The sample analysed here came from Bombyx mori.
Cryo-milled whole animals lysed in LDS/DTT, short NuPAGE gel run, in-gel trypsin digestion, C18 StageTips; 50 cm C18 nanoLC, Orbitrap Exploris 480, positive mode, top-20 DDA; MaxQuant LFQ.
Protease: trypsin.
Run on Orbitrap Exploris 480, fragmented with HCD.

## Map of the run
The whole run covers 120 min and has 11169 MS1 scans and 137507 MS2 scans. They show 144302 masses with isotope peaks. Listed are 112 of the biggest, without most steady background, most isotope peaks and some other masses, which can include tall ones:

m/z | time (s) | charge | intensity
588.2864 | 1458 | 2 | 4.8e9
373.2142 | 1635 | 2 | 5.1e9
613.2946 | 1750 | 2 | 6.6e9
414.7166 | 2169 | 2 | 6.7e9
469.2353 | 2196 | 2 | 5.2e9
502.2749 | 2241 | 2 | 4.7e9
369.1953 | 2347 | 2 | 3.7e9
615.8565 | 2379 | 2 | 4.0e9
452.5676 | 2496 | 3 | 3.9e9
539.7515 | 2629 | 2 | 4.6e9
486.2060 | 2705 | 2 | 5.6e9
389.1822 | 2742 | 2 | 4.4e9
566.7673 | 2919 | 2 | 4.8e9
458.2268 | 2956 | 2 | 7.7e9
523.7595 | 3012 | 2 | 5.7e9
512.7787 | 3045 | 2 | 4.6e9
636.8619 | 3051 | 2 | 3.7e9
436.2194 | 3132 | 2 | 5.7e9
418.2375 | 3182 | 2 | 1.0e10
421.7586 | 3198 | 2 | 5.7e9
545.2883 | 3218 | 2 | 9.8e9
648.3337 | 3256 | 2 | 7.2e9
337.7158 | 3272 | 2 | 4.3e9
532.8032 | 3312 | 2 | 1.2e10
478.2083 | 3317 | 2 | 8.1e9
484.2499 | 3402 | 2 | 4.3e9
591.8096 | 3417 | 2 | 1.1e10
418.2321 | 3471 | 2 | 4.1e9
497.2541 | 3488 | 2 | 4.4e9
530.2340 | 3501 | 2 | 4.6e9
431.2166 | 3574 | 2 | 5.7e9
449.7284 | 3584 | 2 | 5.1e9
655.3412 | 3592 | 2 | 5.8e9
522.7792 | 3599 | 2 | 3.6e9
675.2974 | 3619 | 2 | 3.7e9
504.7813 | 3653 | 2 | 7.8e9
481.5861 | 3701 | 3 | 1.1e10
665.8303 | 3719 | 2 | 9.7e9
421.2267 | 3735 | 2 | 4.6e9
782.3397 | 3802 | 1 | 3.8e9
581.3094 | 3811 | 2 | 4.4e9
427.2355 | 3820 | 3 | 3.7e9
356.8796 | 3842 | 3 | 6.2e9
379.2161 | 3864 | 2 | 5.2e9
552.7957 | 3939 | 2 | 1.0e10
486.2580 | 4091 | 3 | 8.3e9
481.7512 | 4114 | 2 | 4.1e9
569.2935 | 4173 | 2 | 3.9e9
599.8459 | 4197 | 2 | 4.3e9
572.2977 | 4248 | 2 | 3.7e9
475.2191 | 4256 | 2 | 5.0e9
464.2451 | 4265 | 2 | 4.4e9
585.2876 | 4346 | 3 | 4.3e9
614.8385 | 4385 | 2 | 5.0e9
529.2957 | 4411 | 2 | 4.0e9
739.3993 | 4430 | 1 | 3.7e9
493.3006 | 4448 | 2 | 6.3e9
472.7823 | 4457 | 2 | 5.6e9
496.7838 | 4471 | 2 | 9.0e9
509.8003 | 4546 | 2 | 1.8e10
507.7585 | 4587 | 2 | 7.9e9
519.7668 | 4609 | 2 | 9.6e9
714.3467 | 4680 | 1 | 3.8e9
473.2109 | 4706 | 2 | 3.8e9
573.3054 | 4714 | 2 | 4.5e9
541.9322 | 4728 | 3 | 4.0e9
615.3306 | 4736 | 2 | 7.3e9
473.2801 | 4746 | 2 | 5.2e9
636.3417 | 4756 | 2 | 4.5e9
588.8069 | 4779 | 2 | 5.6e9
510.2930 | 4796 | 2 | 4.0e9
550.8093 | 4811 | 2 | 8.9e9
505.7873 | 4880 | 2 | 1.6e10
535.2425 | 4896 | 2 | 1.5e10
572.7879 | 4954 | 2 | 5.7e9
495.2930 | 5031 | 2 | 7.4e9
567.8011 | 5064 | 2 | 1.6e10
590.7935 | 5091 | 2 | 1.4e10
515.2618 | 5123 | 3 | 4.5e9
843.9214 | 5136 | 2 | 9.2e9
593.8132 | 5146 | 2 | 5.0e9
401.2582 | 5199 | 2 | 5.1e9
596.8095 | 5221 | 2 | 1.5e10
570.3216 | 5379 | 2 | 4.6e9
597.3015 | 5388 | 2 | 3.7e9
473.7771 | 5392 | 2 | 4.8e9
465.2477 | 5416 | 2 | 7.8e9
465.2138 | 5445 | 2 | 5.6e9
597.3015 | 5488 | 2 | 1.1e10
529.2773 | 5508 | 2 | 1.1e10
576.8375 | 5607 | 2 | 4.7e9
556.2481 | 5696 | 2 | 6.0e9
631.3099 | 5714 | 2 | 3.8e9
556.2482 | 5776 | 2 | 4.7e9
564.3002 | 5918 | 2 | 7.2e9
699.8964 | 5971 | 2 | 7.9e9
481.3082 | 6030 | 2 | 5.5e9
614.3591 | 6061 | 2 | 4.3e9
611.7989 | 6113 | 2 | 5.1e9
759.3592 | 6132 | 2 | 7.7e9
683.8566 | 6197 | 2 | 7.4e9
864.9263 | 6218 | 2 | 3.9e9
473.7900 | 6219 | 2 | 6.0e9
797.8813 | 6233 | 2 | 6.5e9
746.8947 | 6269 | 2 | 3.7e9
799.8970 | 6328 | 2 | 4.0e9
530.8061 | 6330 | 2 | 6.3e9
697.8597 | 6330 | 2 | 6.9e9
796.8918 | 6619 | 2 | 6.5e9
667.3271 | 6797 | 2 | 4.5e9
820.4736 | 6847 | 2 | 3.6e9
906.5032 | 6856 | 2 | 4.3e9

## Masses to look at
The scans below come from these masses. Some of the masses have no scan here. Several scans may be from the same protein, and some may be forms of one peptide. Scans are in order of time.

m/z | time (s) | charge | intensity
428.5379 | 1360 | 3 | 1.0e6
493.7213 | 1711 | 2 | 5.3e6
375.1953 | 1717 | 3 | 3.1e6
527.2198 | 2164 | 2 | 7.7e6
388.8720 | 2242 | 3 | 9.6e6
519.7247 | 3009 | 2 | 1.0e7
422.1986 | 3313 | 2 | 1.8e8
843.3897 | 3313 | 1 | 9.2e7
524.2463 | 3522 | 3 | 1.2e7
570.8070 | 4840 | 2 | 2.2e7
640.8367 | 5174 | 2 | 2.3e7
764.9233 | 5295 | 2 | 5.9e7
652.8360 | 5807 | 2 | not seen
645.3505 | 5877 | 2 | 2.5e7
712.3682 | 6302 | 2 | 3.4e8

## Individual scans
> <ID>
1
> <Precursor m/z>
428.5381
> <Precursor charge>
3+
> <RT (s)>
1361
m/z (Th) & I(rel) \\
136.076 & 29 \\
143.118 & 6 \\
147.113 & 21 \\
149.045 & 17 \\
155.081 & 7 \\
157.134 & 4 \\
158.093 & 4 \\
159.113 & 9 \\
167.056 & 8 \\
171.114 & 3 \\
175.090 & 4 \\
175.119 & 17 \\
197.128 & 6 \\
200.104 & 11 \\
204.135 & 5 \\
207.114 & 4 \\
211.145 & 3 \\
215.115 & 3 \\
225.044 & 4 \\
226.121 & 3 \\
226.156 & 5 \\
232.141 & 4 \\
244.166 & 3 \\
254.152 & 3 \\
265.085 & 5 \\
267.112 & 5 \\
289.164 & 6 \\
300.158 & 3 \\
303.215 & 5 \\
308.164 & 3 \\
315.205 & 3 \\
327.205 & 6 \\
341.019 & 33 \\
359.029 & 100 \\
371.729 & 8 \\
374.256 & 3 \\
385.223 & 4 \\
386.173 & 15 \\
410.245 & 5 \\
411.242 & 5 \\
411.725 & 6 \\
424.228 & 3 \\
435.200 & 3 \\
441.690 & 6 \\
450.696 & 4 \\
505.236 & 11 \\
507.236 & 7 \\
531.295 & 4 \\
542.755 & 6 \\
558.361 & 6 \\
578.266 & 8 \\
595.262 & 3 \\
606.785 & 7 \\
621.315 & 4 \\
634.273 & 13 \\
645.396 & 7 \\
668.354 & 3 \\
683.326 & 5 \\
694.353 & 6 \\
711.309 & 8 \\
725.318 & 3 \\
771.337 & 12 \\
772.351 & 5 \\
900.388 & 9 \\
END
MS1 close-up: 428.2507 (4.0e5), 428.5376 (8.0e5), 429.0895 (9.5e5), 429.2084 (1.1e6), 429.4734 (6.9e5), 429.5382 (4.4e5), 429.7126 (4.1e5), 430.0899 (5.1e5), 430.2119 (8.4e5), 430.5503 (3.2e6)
Proposed peptide: AGAALEHESEGGR
ID confidence: near certain, 99%
What each peak is:
| m/z | ion |
|---|---|
| 175.119 | y(1) |
| 386.173 | y(7)^2 |
| 634.273 | y(6) |
| 771.337 | y(7) |
| 200.104 | b(3) |
| 505.236 | y(5) |
| 900.388 | y(8) |
| 578.266 | y(11)^2 |
| 606.785 | y(12)^2 |
| 507.236 | y(9)^2 |
| 289.164 | y(3) |
| 542.755 | y(10)^2 |
| 441.690 | y(8)-H2O^2 |
| 232.141 | y(2) |
| 450.696 | y(8)^2 |
| 158.093 | y(1)-NH3 |
| 215.115 | y(2)-NH3 |

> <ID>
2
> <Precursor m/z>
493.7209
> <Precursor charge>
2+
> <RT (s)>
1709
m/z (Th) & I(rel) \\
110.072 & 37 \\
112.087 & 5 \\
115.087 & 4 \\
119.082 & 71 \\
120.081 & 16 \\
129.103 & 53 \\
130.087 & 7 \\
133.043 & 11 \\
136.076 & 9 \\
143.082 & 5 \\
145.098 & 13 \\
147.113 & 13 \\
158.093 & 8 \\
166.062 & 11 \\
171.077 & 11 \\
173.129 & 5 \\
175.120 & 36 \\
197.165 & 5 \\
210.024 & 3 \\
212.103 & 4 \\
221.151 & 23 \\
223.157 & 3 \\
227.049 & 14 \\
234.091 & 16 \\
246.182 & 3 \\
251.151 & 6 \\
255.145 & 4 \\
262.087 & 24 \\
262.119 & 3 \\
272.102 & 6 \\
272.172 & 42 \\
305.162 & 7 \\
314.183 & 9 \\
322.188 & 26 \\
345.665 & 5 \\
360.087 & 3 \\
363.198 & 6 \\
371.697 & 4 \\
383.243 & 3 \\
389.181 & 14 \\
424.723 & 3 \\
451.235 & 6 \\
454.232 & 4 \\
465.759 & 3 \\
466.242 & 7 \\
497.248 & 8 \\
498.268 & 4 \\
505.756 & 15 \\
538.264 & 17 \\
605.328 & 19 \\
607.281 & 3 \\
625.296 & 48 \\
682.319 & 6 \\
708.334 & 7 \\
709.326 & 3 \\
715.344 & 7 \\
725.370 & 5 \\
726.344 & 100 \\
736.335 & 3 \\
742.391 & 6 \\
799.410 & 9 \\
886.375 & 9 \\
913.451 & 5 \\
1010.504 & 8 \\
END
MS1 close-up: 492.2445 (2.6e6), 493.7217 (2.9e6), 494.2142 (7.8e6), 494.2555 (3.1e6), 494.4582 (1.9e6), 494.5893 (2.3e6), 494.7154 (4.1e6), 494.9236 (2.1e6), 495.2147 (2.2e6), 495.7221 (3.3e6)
Proposed peptide: not identified

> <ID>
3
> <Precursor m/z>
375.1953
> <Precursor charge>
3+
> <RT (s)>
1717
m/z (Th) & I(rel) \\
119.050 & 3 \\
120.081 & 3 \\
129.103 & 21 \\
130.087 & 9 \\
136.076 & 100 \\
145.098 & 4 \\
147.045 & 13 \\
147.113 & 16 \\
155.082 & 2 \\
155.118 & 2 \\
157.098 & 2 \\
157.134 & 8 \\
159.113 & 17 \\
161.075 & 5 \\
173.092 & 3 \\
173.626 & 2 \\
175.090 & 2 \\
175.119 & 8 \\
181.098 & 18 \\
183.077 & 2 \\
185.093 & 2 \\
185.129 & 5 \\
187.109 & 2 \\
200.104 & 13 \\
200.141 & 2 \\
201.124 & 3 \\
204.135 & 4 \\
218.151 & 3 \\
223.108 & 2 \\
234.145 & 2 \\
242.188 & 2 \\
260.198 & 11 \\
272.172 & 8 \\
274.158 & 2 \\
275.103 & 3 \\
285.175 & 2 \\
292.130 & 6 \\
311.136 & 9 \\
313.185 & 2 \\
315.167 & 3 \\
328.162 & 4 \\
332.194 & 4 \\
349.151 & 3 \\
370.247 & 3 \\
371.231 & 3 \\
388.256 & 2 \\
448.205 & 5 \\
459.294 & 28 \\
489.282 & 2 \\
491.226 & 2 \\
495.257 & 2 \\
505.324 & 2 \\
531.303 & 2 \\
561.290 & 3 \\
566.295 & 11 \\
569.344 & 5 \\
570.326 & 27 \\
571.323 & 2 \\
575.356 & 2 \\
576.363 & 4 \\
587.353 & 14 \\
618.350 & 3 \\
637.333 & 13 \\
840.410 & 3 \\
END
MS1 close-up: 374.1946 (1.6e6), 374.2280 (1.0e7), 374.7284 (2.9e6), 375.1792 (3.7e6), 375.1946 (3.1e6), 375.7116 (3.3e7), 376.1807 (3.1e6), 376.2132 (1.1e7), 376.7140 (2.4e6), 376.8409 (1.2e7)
Proposed peptide: SVPSYEDAKK
ID confidence: long shot, 35%
What each peak is:
| m/z | ion |
|---|---|
| 136.076 | imm Y |
| 129.103 | y(1)-H2O |
| 159.113 | a(2) |
| 147.113 | y(1) |
| 130.087 | y(1)-NH3 |
| 315.167 | DAK internal |
| 840.410 | y(7) |
| 187.109 | b(2) |
| 173.626 | y(3)^2 |

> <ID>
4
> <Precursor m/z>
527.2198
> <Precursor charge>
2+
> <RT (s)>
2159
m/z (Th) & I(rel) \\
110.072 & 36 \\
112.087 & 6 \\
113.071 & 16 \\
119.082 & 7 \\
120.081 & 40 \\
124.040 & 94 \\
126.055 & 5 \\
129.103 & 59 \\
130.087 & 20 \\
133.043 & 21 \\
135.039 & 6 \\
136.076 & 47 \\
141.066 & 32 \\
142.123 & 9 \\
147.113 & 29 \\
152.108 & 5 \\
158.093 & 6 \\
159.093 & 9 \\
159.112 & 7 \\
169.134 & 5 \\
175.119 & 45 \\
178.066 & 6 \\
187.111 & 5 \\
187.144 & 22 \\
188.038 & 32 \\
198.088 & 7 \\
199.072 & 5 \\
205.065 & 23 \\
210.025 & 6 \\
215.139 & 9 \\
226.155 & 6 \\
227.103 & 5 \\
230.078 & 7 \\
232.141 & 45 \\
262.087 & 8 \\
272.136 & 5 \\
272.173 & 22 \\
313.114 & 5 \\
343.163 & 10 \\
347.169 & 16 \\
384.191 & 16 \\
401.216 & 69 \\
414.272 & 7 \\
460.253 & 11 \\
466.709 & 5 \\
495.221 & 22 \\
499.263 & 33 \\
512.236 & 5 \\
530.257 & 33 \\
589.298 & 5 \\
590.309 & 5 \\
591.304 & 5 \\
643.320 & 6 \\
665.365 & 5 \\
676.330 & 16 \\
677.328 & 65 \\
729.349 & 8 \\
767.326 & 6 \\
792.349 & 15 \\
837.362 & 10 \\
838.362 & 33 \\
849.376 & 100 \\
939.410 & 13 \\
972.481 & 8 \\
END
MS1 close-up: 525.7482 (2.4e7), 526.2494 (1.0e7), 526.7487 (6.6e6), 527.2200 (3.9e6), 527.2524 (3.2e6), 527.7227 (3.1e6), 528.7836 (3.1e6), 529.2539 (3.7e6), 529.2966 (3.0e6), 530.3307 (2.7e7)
Proposed peptide: GM[Oxidation]GDFEPER
ID confidence: near certain, 99%
What each peak is:
| m/z | ion |
|---|---|
| 849.376 | y(7) |
| 401.216 | y(3) |
| 677.328 | y(5) |
| 175.119 | y(1) |
| 120.081 | imm F |
| 530.257 | y(4) |
| 141.066 | b(2)-CH4SO |
| 205.065 | b(2) |
| 495.221 | parent-CH4SO^2 |
| 384.191 | y(3)-NH3 |
| 792.349 | y(6) |
| 262.087 | b(3) |
| 198.088 | b(3)-CH4SO |
| 158.093 | y(1)-NH3 |
| 112.087 | imm R-NH3 |
| 313.114 | b(4)-CH4SO |

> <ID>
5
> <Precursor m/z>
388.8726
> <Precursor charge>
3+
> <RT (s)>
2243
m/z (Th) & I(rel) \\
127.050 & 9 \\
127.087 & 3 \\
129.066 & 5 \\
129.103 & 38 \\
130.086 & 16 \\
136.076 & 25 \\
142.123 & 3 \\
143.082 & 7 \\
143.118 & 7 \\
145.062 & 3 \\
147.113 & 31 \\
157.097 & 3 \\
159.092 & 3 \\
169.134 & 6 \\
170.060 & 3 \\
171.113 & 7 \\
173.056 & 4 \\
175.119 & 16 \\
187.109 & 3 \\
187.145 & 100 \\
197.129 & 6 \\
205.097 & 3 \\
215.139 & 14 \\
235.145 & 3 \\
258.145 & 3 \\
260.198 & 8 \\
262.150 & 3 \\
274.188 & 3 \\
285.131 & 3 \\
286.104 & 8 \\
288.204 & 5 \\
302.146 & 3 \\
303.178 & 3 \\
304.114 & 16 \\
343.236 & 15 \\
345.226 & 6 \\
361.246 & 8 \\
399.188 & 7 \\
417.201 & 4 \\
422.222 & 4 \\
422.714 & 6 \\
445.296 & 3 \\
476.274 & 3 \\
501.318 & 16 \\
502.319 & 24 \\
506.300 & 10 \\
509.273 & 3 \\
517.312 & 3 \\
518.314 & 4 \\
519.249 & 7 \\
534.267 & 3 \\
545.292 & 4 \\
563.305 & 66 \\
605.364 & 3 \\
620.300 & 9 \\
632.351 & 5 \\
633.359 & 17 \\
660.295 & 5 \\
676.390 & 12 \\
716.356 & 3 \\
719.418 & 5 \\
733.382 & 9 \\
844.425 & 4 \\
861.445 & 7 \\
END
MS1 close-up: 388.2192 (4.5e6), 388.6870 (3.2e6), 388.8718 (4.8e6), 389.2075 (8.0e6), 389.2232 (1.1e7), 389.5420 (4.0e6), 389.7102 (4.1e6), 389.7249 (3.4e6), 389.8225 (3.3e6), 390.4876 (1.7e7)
Proposed peptide: not identified

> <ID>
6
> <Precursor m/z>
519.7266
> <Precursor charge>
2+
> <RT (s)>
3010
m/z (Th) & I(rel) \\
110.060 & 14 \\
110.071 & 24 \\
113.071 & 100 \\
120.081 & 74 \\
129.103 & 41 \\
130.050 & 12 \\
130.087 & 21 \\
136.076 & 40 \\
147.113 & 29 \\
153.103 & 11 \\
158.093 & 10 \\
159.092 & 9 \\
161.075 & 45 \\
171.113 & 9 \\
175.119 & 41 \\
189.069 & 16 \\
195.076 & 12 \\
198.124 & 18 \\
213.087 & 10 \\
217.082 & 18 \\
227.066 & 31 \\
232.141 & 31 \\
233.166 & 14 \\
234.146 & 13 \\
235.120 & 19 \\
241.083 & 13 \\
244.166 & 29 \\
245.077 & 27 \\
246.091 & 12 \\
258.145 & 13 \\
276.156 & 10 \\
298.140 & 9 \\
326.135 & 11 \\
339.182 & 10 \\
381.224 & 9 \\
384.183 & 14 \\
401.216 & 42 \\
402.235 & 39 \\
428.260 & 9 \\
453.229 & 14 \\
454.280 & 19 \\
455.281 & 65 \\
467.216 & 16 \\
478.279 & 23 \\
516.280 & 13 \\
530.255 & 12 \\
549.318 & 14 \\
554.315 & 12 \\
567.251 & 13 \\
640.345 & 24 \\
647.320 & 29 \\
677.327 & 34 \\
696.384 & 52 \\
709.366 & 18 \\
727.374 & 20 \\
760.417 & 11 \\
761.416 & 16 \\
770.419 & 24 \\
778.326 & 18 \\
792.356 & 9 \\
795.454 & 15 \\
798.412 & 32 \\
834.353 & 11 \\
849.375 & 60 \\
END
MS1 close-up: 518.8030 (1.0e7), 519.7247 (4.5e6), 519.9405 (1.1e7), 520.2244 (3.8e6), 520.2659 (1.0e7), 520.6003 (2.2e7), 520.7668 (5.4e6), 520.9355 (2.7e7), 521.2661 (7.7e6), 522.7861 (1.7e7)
Proposed peptide: GMGDFEPER with an M+1 precursor
ID confidence: near certain, 99%
What each peak is:
| m/z | ion |
|---|---|
| 120.081 | imm F |
| 849.375 | y(7) |
| 161.075 | a(2) |
| 401.216 | y(3) |
| 175.119 | y(1) |
| 677.327 | y(5) |
| 189.069 | b(2) |
| 246.091 | b(3) |
| 530.255 | y(4) |
| 158.093 | y(1)-NH3 |
| 792.356 | y(6) |

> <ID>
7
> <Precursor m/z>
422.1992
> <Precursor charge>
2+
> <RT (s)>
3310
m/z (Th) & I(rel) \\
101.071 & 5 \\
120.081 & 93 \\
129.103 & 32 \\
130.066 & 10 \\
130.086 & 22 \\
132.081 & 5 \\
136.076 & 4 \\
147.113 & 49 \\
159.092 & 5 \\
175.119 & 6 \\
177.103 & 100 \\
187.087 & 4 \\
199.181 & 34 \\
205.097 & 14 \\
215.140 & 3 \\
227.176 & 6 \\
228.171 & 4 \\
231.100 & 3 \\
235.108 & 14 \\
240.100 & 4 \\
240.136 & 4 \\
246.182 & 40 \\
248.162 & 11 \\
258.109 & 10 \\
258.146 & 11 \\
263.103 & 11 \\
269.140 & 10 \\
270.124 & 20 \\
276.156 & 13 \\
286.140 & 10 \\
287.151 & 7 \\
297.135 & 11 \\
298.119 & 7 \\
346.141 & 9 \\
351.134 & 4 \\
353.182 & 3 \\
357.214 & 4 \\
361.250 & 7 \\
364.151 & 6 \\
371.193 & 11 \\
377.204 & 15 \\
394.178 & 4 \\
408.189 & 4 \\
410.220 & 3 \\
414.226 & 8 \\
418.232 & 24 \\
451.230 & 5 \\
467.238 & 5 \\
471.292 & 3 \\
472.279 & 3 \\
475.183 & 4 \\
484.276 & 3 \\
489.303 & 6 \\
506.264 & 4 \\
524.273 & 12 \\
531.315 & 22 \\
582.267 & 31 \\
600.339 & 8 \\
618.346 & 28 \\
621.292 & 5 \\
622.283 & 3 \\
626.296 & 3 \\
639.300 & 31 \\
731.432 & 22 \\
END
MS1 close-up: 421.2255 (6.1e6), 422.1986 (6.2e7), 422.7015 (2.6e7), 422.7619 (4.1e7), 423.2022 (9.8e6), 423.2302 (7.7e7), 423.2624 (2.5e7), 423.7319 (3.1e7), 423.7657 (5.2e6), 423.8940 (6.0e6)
Proposed peptide: GFDFTEK
ID confidence: near certain, 99%
What each peak is:
| m/z | ion |
|---|---|
| 177.103 | a(2) |
| 120.081 | imm F |
| 147.113 | y(1) |
| 129.103 | y(1)-H2O |
| 639.300 | y(5) |
| 130.086 | y(1)-NH3 |
| 377.204 | y(3) |
| 205.097 | b(2) |
| 235.108 | FD-CO internal |
| 276.156 | y(2) |
| 524.273 | y(4) |
| 263.103 | FD internal |
| 258.146 | y(2)-H2O |
| 346.141 | DFT-H2O internal |
| 364.151 | DFT internal |
| 621.292 | y(5)-H2O |
| 506.264 | y(4)-H2O |
| 187.087 | b(2)-H2O |
| 231.100 | TE internal |

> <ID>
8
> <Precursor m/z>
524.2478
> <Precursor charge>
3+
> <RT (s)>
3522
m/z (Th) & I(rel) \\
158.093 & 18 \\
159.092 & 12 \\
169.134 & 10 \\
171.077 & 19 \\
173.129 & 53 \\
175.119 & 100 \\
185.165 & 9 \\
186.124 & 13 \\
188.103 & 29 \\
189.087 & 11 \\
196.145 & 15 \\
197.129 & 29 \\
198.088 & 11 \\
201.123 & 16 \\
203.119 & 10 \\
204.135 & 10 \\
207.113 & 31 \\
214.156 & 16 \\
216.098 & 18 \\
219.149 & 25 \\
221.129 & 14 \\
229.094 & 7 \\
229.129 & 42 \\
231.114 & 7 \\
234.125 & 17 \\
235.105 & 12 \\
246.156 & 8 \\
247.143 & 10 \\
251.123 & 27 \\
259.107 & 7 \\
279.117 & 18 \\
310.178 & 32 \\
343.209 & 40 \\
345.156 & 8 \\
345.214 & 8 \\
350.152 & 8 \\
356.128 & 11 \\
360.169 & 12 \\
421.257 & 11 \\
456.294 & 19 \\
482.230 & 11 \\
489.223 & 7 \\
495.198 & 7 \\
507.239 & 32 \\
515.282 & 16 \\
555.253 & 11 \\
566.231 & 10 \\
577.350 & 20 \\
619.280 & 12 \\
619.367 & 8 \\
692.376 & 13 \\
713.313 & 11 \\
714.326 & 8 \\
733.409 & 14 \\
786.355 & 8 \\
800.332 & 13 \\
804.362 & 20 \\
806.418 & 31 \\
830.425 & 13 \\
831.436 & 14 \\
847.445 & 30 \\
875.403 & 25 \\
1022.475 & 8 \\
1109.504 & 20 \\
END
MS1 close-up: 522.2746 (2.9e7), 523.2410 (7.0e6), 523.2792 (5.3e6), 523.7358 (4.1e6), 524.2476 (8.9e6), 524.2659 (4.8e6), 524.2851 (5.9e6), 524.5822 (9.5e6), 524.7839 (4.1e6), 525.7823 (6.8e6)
Proposed peptide: NTFVSFAGQHGDYK
ID confidence: near certain, 99%
What each peak is:
| m/z | ion |
|---|---|
| 310.178 | y(2) |
| 188.103 | a(2) |
| 875.403 | y(8) |
| 1109.504 | y(10) |
| 804.362 | y(7) |
| 216.098 | b(2) |
| 619.280 | y(5) |
| 482.230 | y(4) |
| 198.088 | b(2)-H2O |
| 555.253 | y(10)^2 |
| 1022.475 | y(9) |
| 786.355 | y(7)-H2O |
| 345.156 | b(3)-H2O |

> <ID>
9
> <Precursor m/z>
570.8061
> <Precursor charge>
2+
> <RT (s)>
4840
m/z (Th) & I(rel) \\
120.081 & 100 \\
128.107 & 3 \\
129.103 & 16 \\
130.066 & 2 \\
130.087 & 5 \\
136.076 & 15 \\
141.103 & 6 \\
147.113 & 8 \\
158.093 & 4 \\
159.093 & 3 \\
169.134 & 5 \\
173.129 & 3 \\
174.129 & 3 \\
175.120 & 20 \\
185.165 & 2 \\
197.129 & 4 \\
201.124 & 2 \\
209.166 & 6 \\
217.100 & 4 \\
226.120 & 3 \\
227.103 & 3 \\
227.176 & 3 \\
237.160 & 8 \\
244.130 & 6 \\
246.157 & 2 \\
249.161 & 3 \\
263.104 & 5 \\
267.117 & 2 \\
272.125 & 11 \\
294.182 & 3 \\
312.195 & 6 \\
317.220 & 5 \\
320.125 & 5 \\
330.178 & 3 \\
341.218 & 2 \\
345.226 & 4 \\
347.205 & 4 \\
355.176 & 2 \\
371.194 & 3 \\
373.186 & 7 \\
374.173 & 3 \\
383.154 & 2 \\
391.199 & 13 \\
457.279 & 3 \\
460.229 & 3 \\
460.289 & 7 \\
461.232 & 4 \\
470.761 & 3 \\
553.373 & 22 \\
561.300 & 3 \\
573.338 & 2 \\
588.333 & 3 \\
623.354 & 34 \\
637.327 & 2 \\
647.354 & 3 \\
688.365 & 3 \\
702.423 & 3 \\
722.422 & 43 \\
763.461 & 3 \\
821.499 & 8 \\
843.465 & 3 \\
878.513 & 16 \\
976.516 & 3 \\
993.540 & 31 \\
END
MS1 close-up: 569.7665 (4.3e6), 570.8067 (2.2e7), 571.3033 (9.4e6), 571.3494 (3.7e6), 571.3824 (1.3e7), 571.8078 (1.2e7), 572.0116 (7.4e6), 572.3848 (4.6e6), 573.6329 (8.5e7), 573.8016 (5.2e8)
Proposed peptide: FN[Deamidated]GVVYLTAR
ID confidence: near certain, 99%
What each peak is:
| m/z | ion |
|---|---|
| 120.081 | imm F |
| 722.422 | y(6) |
| 623.354 | y(5) |
| 993.540 | y(9) |
| 175.120 | y(1) |
| 878.513 | y(8) |
| 136.076 | imm Y |
| 272.125 | N[Deamidated]GV internal |
| 821.499 | y(7) |
| 460.289 | y(4) |
| 320.125 | b(3) |
| 263.104 | b(2) |
| 347.205 | y(3) |
| 158.093 | y(1)-NH3 |
| 330.178 | y(3)-NH3 |
| 976.516 | y(9)-NH3 |
| 371.194 | N[Deamidated]GVV internal |
| 246.157 | y(2) |

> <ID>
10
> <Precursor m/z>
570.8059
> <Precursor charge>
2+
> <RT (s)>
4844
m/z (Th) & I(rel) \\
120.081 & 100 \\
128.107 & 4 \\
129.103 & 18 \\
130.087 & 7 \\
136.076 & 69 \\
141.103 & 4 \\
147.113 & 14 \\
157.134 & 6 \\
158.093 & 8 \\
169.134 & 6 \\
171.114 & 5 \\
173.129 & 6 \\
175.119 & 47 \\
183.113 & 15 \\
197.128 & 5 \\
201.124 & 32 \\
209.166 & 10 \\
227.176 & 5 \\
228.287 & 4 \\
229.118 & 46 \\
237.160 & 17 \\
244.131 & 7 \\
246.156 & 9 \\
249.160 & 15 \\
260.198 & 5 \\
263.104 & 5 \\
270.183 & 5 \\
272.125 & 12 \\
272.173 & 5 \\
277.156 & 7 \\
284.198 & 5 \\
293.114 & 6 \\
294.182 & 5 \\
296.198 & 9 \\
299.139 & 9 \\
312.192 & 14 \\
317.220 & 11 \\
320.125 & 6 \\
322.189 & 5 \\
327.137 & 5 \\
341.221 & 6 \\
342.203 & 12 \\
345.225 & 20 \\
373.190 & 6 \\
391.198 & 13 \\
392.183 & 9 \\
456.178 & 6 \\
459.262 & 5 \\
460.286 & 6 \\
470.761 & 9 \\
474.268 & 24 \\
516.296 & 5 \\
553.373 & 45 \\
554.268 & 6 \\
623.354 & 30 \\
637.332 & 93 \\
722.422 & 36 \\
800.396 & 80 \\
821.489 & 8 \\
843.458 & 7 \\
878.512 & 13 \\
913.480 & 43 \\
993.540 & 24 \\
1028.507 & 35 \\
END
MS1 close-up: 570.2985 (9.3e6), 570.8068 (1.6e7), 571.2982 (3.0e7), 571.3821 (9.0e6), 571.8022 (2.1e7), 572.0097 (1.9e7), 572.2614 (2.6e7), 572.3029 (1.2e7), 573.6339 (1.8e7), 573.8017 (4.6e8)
Same precursor as scan 9 and at about the same time. Recurring here: that scan's y(1), y(2), y(4), y(5), y(6), y(7), y(8) and y(9).
Proposed peptide: FN[Deamidated]GVVYLTAR
ID confidence: near certain, 99%
What each peak is:
| m/z | ion |
|---|---|
| 120.081 | imm F |
| 136.076 | imm Y |
| 175.119 | y(1) |
| 722.422 | y(6) |
| 623.354 | y(5) |
| 993.540 | y(9) |
| 878.512 | y(8) |
| 272.125 | N[Deamidated]GV internal |
| 246.156 | y(2) |
| 158.093 | y(1)-NH3 |
| 821.489 | y(7) |
| 320.125 | b(3) |
| 460.286 | y(4) |
| 263.104 | b(2) |

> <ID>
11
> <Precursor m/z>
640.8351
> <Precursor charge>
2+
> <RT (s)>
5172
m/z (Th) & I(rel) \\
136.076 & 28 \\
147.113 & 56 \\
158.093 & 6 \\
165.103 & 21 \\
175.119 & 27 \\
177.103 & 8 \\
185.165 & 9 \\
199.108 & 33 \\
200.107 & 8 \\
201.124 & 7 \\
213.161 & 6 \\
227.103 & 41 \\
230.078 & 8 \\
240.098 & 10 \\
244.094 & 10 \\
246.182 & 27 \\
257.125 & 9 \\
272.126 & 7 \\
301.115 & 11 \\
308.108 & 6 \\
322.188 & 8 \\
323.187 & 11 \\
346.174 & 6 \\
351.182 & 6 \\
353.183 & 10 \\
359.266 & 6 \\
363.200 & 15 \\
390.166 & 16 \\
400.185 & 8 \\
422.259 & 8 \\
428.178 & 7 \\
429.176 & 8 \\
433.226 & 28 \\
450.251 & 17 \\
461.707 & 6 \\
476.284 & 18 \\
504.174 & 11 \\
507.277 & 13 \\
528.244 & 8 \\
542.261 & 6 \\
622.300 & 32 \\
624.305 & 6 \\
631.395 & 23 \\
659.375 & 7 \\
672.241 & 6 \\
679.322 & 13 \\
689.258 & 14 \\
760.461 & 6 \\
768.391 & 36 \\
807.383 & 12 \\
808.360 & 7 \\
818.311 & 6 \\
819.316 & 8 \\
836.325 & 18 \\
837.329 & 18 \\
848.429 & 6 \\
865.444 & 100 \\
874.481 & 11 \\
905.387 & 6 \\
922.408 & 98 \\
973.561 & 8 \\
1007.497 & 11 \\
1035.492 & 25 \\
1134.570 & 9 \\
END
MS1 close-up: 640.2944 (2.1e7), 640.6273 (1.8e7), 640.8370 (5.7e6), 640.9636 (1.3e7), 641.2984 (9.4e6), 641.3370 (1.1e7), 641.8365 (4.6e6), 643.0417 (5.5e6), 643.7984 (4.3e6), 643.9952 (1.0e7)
Proposed peptide: unidentified

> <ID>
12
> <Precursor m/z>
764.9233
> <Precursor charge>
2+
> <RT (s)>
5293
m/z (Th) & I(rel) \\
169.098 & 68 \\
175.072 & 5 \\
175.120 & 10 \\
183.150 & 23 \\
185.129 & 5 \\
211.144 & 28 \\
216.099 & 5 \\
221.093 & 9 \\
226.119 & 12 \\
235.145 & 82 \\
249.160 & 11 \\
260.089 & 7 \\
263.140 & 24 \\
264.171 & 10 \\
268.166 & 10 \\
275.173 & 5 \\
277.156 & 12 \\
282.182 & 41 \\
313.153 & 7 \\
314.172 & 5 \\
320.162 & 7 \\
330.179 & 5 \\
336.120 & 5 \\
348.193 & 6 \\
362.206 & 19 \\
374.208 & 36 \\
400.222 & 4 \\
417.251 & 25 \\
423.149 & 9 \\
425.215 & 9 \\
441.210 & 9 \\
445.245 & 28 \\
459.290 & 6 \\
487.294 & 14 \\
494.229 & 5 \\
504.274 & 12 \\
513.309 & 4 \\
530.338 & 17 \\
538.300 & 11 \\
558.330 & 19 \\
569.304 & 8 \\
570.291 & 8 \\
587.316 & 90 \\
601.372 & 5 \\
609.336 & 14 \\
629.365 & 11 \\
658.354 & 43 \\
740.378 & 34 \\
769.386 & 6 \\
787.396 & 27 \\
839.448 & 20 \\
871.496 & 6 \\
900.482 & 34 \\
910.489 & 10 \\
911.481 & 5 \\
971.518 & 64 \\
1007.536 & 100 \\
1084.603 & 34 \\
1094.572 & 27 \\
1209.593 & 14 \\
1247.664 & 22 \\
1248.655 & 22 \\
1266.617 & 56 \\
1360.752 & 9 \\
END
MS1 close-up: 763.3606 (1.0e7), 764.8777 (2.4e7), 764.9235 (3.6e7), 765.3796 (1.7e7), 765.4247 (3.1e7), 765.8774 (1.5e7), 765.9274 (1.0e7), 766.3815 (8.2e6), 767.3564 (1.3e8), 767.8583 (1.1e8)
Proposed peptide: APLYLALEAPQSQK
ID confidence: near certain, 99%
What each peak is:
| m/z | ion |
|---|---|
| 587.316 | y(5) |
| 169.098 | b(2) |
| 971.518 | y(9) |
| 658.354 | y(6) |
| 282.182 | b(3) |
| 374.208 | PLY internal |
| 900.482 | y(8) |
| 1084.603 | y(10) |
| 211.144 | PL internal |
| 445.245 | b(4) |
| 787.396 | y(7) |
| 417.251 | a(4) |
| 183.150 | PL-CO internal |
| 1247.664 | y(11) |
| 558.330 | b(5) |
| 362.206 | y(3) |
| 530.338 | a(5) |
| 487.294 | PLYL internal |
| 277.156 | LY internal |
| 226.119 | PQ internal |
| 249.160 | LY-CO internal |
| 629.365 | b(6) |
| 264.171 | b(3)-H2O |
| 1360.752 | y(12) |
| 441.210 | PQSQ internal |
| 570.291 | y(5)-NH3 |
| 569.304 | y(5)-H2O |
| 313.153 | PQS internal |
| 871.496 | b(8) |
| 348.193 | YLA internal |
| 769.386 | y(7)-H2O |
| 275.173 | y(2) |
| 216.099 | QS internal |
| 314.172 | ALE internal |
| 601.372 | a(6) |
| 185.129 | LA internal |

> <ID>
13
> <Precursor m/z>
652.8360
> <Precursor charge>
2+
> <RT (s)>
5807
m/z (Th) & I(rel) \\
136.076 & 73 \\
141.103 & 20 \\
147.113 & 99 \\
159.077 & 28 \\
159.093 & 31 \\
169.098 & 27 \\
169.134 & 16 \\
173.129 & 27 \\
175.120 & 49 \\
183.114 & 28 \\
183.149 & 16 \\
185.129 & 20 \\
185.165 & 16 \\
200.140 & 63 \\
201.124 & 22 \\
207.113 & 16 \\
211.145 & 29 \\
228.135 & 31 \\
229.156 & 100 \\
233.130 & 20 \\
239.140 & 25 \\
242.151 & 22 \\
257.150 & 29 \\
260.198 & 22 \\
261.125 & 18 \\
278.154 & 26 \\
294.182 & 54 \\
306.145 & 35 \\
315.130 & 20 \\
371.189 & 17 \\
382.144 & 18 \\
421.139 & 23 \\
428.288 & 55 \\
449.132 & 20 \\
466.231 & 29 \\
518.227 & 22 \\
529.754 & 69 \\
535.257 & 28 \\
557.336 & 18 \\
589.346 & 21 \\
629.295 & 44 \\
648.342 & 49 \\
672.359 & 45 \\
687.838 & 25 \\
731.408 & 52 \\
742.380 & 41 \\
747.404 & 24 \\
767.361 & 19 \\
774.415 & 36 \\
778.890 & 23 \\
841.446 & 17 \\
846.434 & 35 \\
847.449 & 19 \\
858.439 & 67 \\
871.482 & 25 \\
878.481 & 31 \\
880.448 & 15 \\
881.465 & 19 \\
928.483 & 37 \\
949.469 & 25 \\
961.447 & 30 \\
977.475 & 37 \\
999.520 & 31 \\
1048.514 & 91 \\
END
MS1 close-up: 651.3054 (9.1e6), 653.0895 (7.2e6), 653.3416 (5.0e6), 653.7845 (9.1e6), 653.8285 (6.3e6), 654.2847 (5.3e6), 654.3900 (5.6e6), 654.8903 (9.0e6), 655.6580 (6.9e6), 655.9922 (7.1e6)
Proposed peptide: TGFASVIYGDFK
ID confidence: very likely, 90%
What each peak is:
| m/z | ion |
|---|---|
| 147.113 | y(1) |
| 136.076 | imm Y |
| 294.182 | y(2) |
| 629.295 | y(5) |
| 742.380 | y(6) |
| 928.483 | y(8) |
| 306.145 | b(3) |
| 999.520 | y(9) |
| 466.231 | y(4) |
| 159.077 | b(2) |
| 278.154 | a(3) |
| 841.446 | y(7) |

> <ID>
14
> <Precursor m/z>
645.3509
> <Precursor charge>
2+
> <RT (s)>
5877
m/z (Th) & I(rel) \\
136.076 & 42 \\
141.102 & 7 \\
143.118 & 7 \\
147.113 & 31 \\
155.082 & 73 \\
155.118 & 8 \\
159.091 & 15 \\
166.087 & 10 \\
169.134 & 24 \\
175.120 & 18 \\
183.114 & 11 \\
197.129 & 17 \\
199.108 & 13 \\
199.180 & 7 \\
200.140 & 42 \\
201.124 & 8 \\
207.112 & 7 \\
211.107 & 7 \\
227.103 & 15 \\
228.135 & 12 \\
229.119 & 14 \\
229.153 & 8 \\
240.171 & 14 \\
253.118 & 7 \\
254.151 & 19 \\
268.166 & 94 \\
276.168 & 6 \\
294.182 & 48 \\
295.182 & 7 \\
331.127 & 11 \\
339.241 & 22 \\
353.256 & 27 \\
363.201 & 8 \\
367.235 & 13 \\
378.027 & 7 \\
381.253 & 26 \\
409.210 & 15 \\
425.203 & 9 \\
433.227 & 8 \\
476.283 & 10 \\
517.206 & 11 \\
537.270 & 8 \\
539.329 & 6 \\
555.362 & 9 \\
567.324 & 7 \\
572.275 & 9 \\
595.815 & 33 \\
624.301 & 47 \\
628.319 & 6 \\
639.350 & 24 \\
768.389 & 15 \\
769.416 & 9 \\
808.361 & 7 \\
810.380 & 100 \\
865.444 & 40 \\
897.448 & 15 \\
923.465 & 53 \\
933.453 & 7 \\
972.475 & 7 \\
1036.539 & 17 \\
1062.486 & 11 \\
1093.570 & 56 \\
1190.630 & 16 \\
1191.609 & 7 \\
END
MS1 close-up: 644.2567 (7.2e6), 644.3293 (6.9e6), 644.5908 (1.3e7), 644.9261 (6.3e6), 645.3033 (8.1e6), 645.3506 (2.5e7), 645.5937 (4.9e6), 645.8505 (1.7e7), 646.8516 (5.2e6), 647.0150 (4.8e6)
Proposed peptide: VPGLIWSQDFK
ID confidence: near certain, 99%
What each peak is:
| m/z | ion |
|---|---|
| 810.380 | y(6) |
| 268.166 | PGL internal |
| 155.082 | PG internal |
| 1093.570 | y(9) |
| 923.465 | y(7) |
| 294.182 | y(2) |
| 624.301 | y(5) |
| 595.815 | y(10)^2 |
| 147.113 | y(1) |
| 381.253 | PGLI internal |
| 169.134 | a(2) |
| 339.241 | a(4) |
| 254.151 | b(3) |
| 197.129 | b(2) |
| 1190.630 | y(10) |
| 409.210 | y(3) |
| 159.091 | imm W |
| 367.235 | b(4) |
| 517.206 | WSQD internal |
| 331.127 | SQD internal |
| 537.270 | y(4) |

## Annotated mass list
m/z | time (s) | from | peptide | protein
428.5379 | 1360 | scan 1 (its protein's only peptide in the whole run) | AGAALEHESEGGR | K Homology domain-containing protein (A0A8R2QSB2) (rests on one peptide)
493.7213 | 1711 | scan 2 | unassigned | -
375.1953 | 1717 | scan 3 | SVPSYEDAKK (only a guess) | Carbonyl reductase [NADPH] 1-like (A0A8R1WQH0), if the peptide is right
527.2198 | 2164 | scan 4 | GM[Oxidation]GDFEPER | Carbonyl reductase [NADPH] 1-like (A0A8R1WQH0)
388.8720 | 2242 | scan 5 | unassigned | -
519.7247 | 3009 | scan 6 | GMGDFEPER with an M+1 precursor | Carbonyl reductase [NADPH] 1-like (A0A8R1WQH0)
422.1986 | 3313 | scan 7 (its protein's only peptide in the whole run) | GFDFTEK | Protein lifeguard 1 (A0A8R2HNU2) (rests on one peptide)
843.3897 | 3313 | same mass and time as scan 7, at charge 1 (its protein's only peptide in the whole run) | GFDFTEK | Protein lifeguard 1 (A0A8R2HNU2) (rests on one peptide)
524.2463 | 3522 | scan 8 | NTFVSFAGQHGDYK | Carbonyl reductase [NADPH] 1-like (A0A8R1WQH0)
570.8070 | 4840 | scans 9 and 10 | FN[Deamidated]GVVYLTAR | Carbonyl reductase [NADPH] 1-like (A0A8R1WQH0)
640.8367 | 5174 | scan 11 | unassigned | -
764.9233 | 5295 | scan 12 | APLYLALEAPQSQK | Carbonyl reductase [NADPH] 1-like (A0A8R1WQH0)
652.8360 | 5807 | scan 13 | TGFASVIYGDFK | Sulfatase N-terminal domain-containing protein (A0A8R2LXW0)
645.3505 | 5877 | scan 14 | VPGLIWSQDFK | Sulfatase N-terminal domain-containing protein (A0A8R2LXW0)
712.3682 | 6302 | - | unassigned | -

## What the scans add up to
- Scans 4, 6, 8, 9, 10 and 12: 4 peptides of Carbonyl reductase [NADPH] 1-like (A0A8R1WQH0). These scans cover residues 27-36, 180-193, 234-242 and 246-259 of its 274 residues. Scan 3 may belong here too.
- Scans 13 and 14: 2 peptides of Sulfatase N-terminal domain-containing protein (A0A8R2LXW0). These scans cover residues 314-324 and 382-393 of its 537 residues.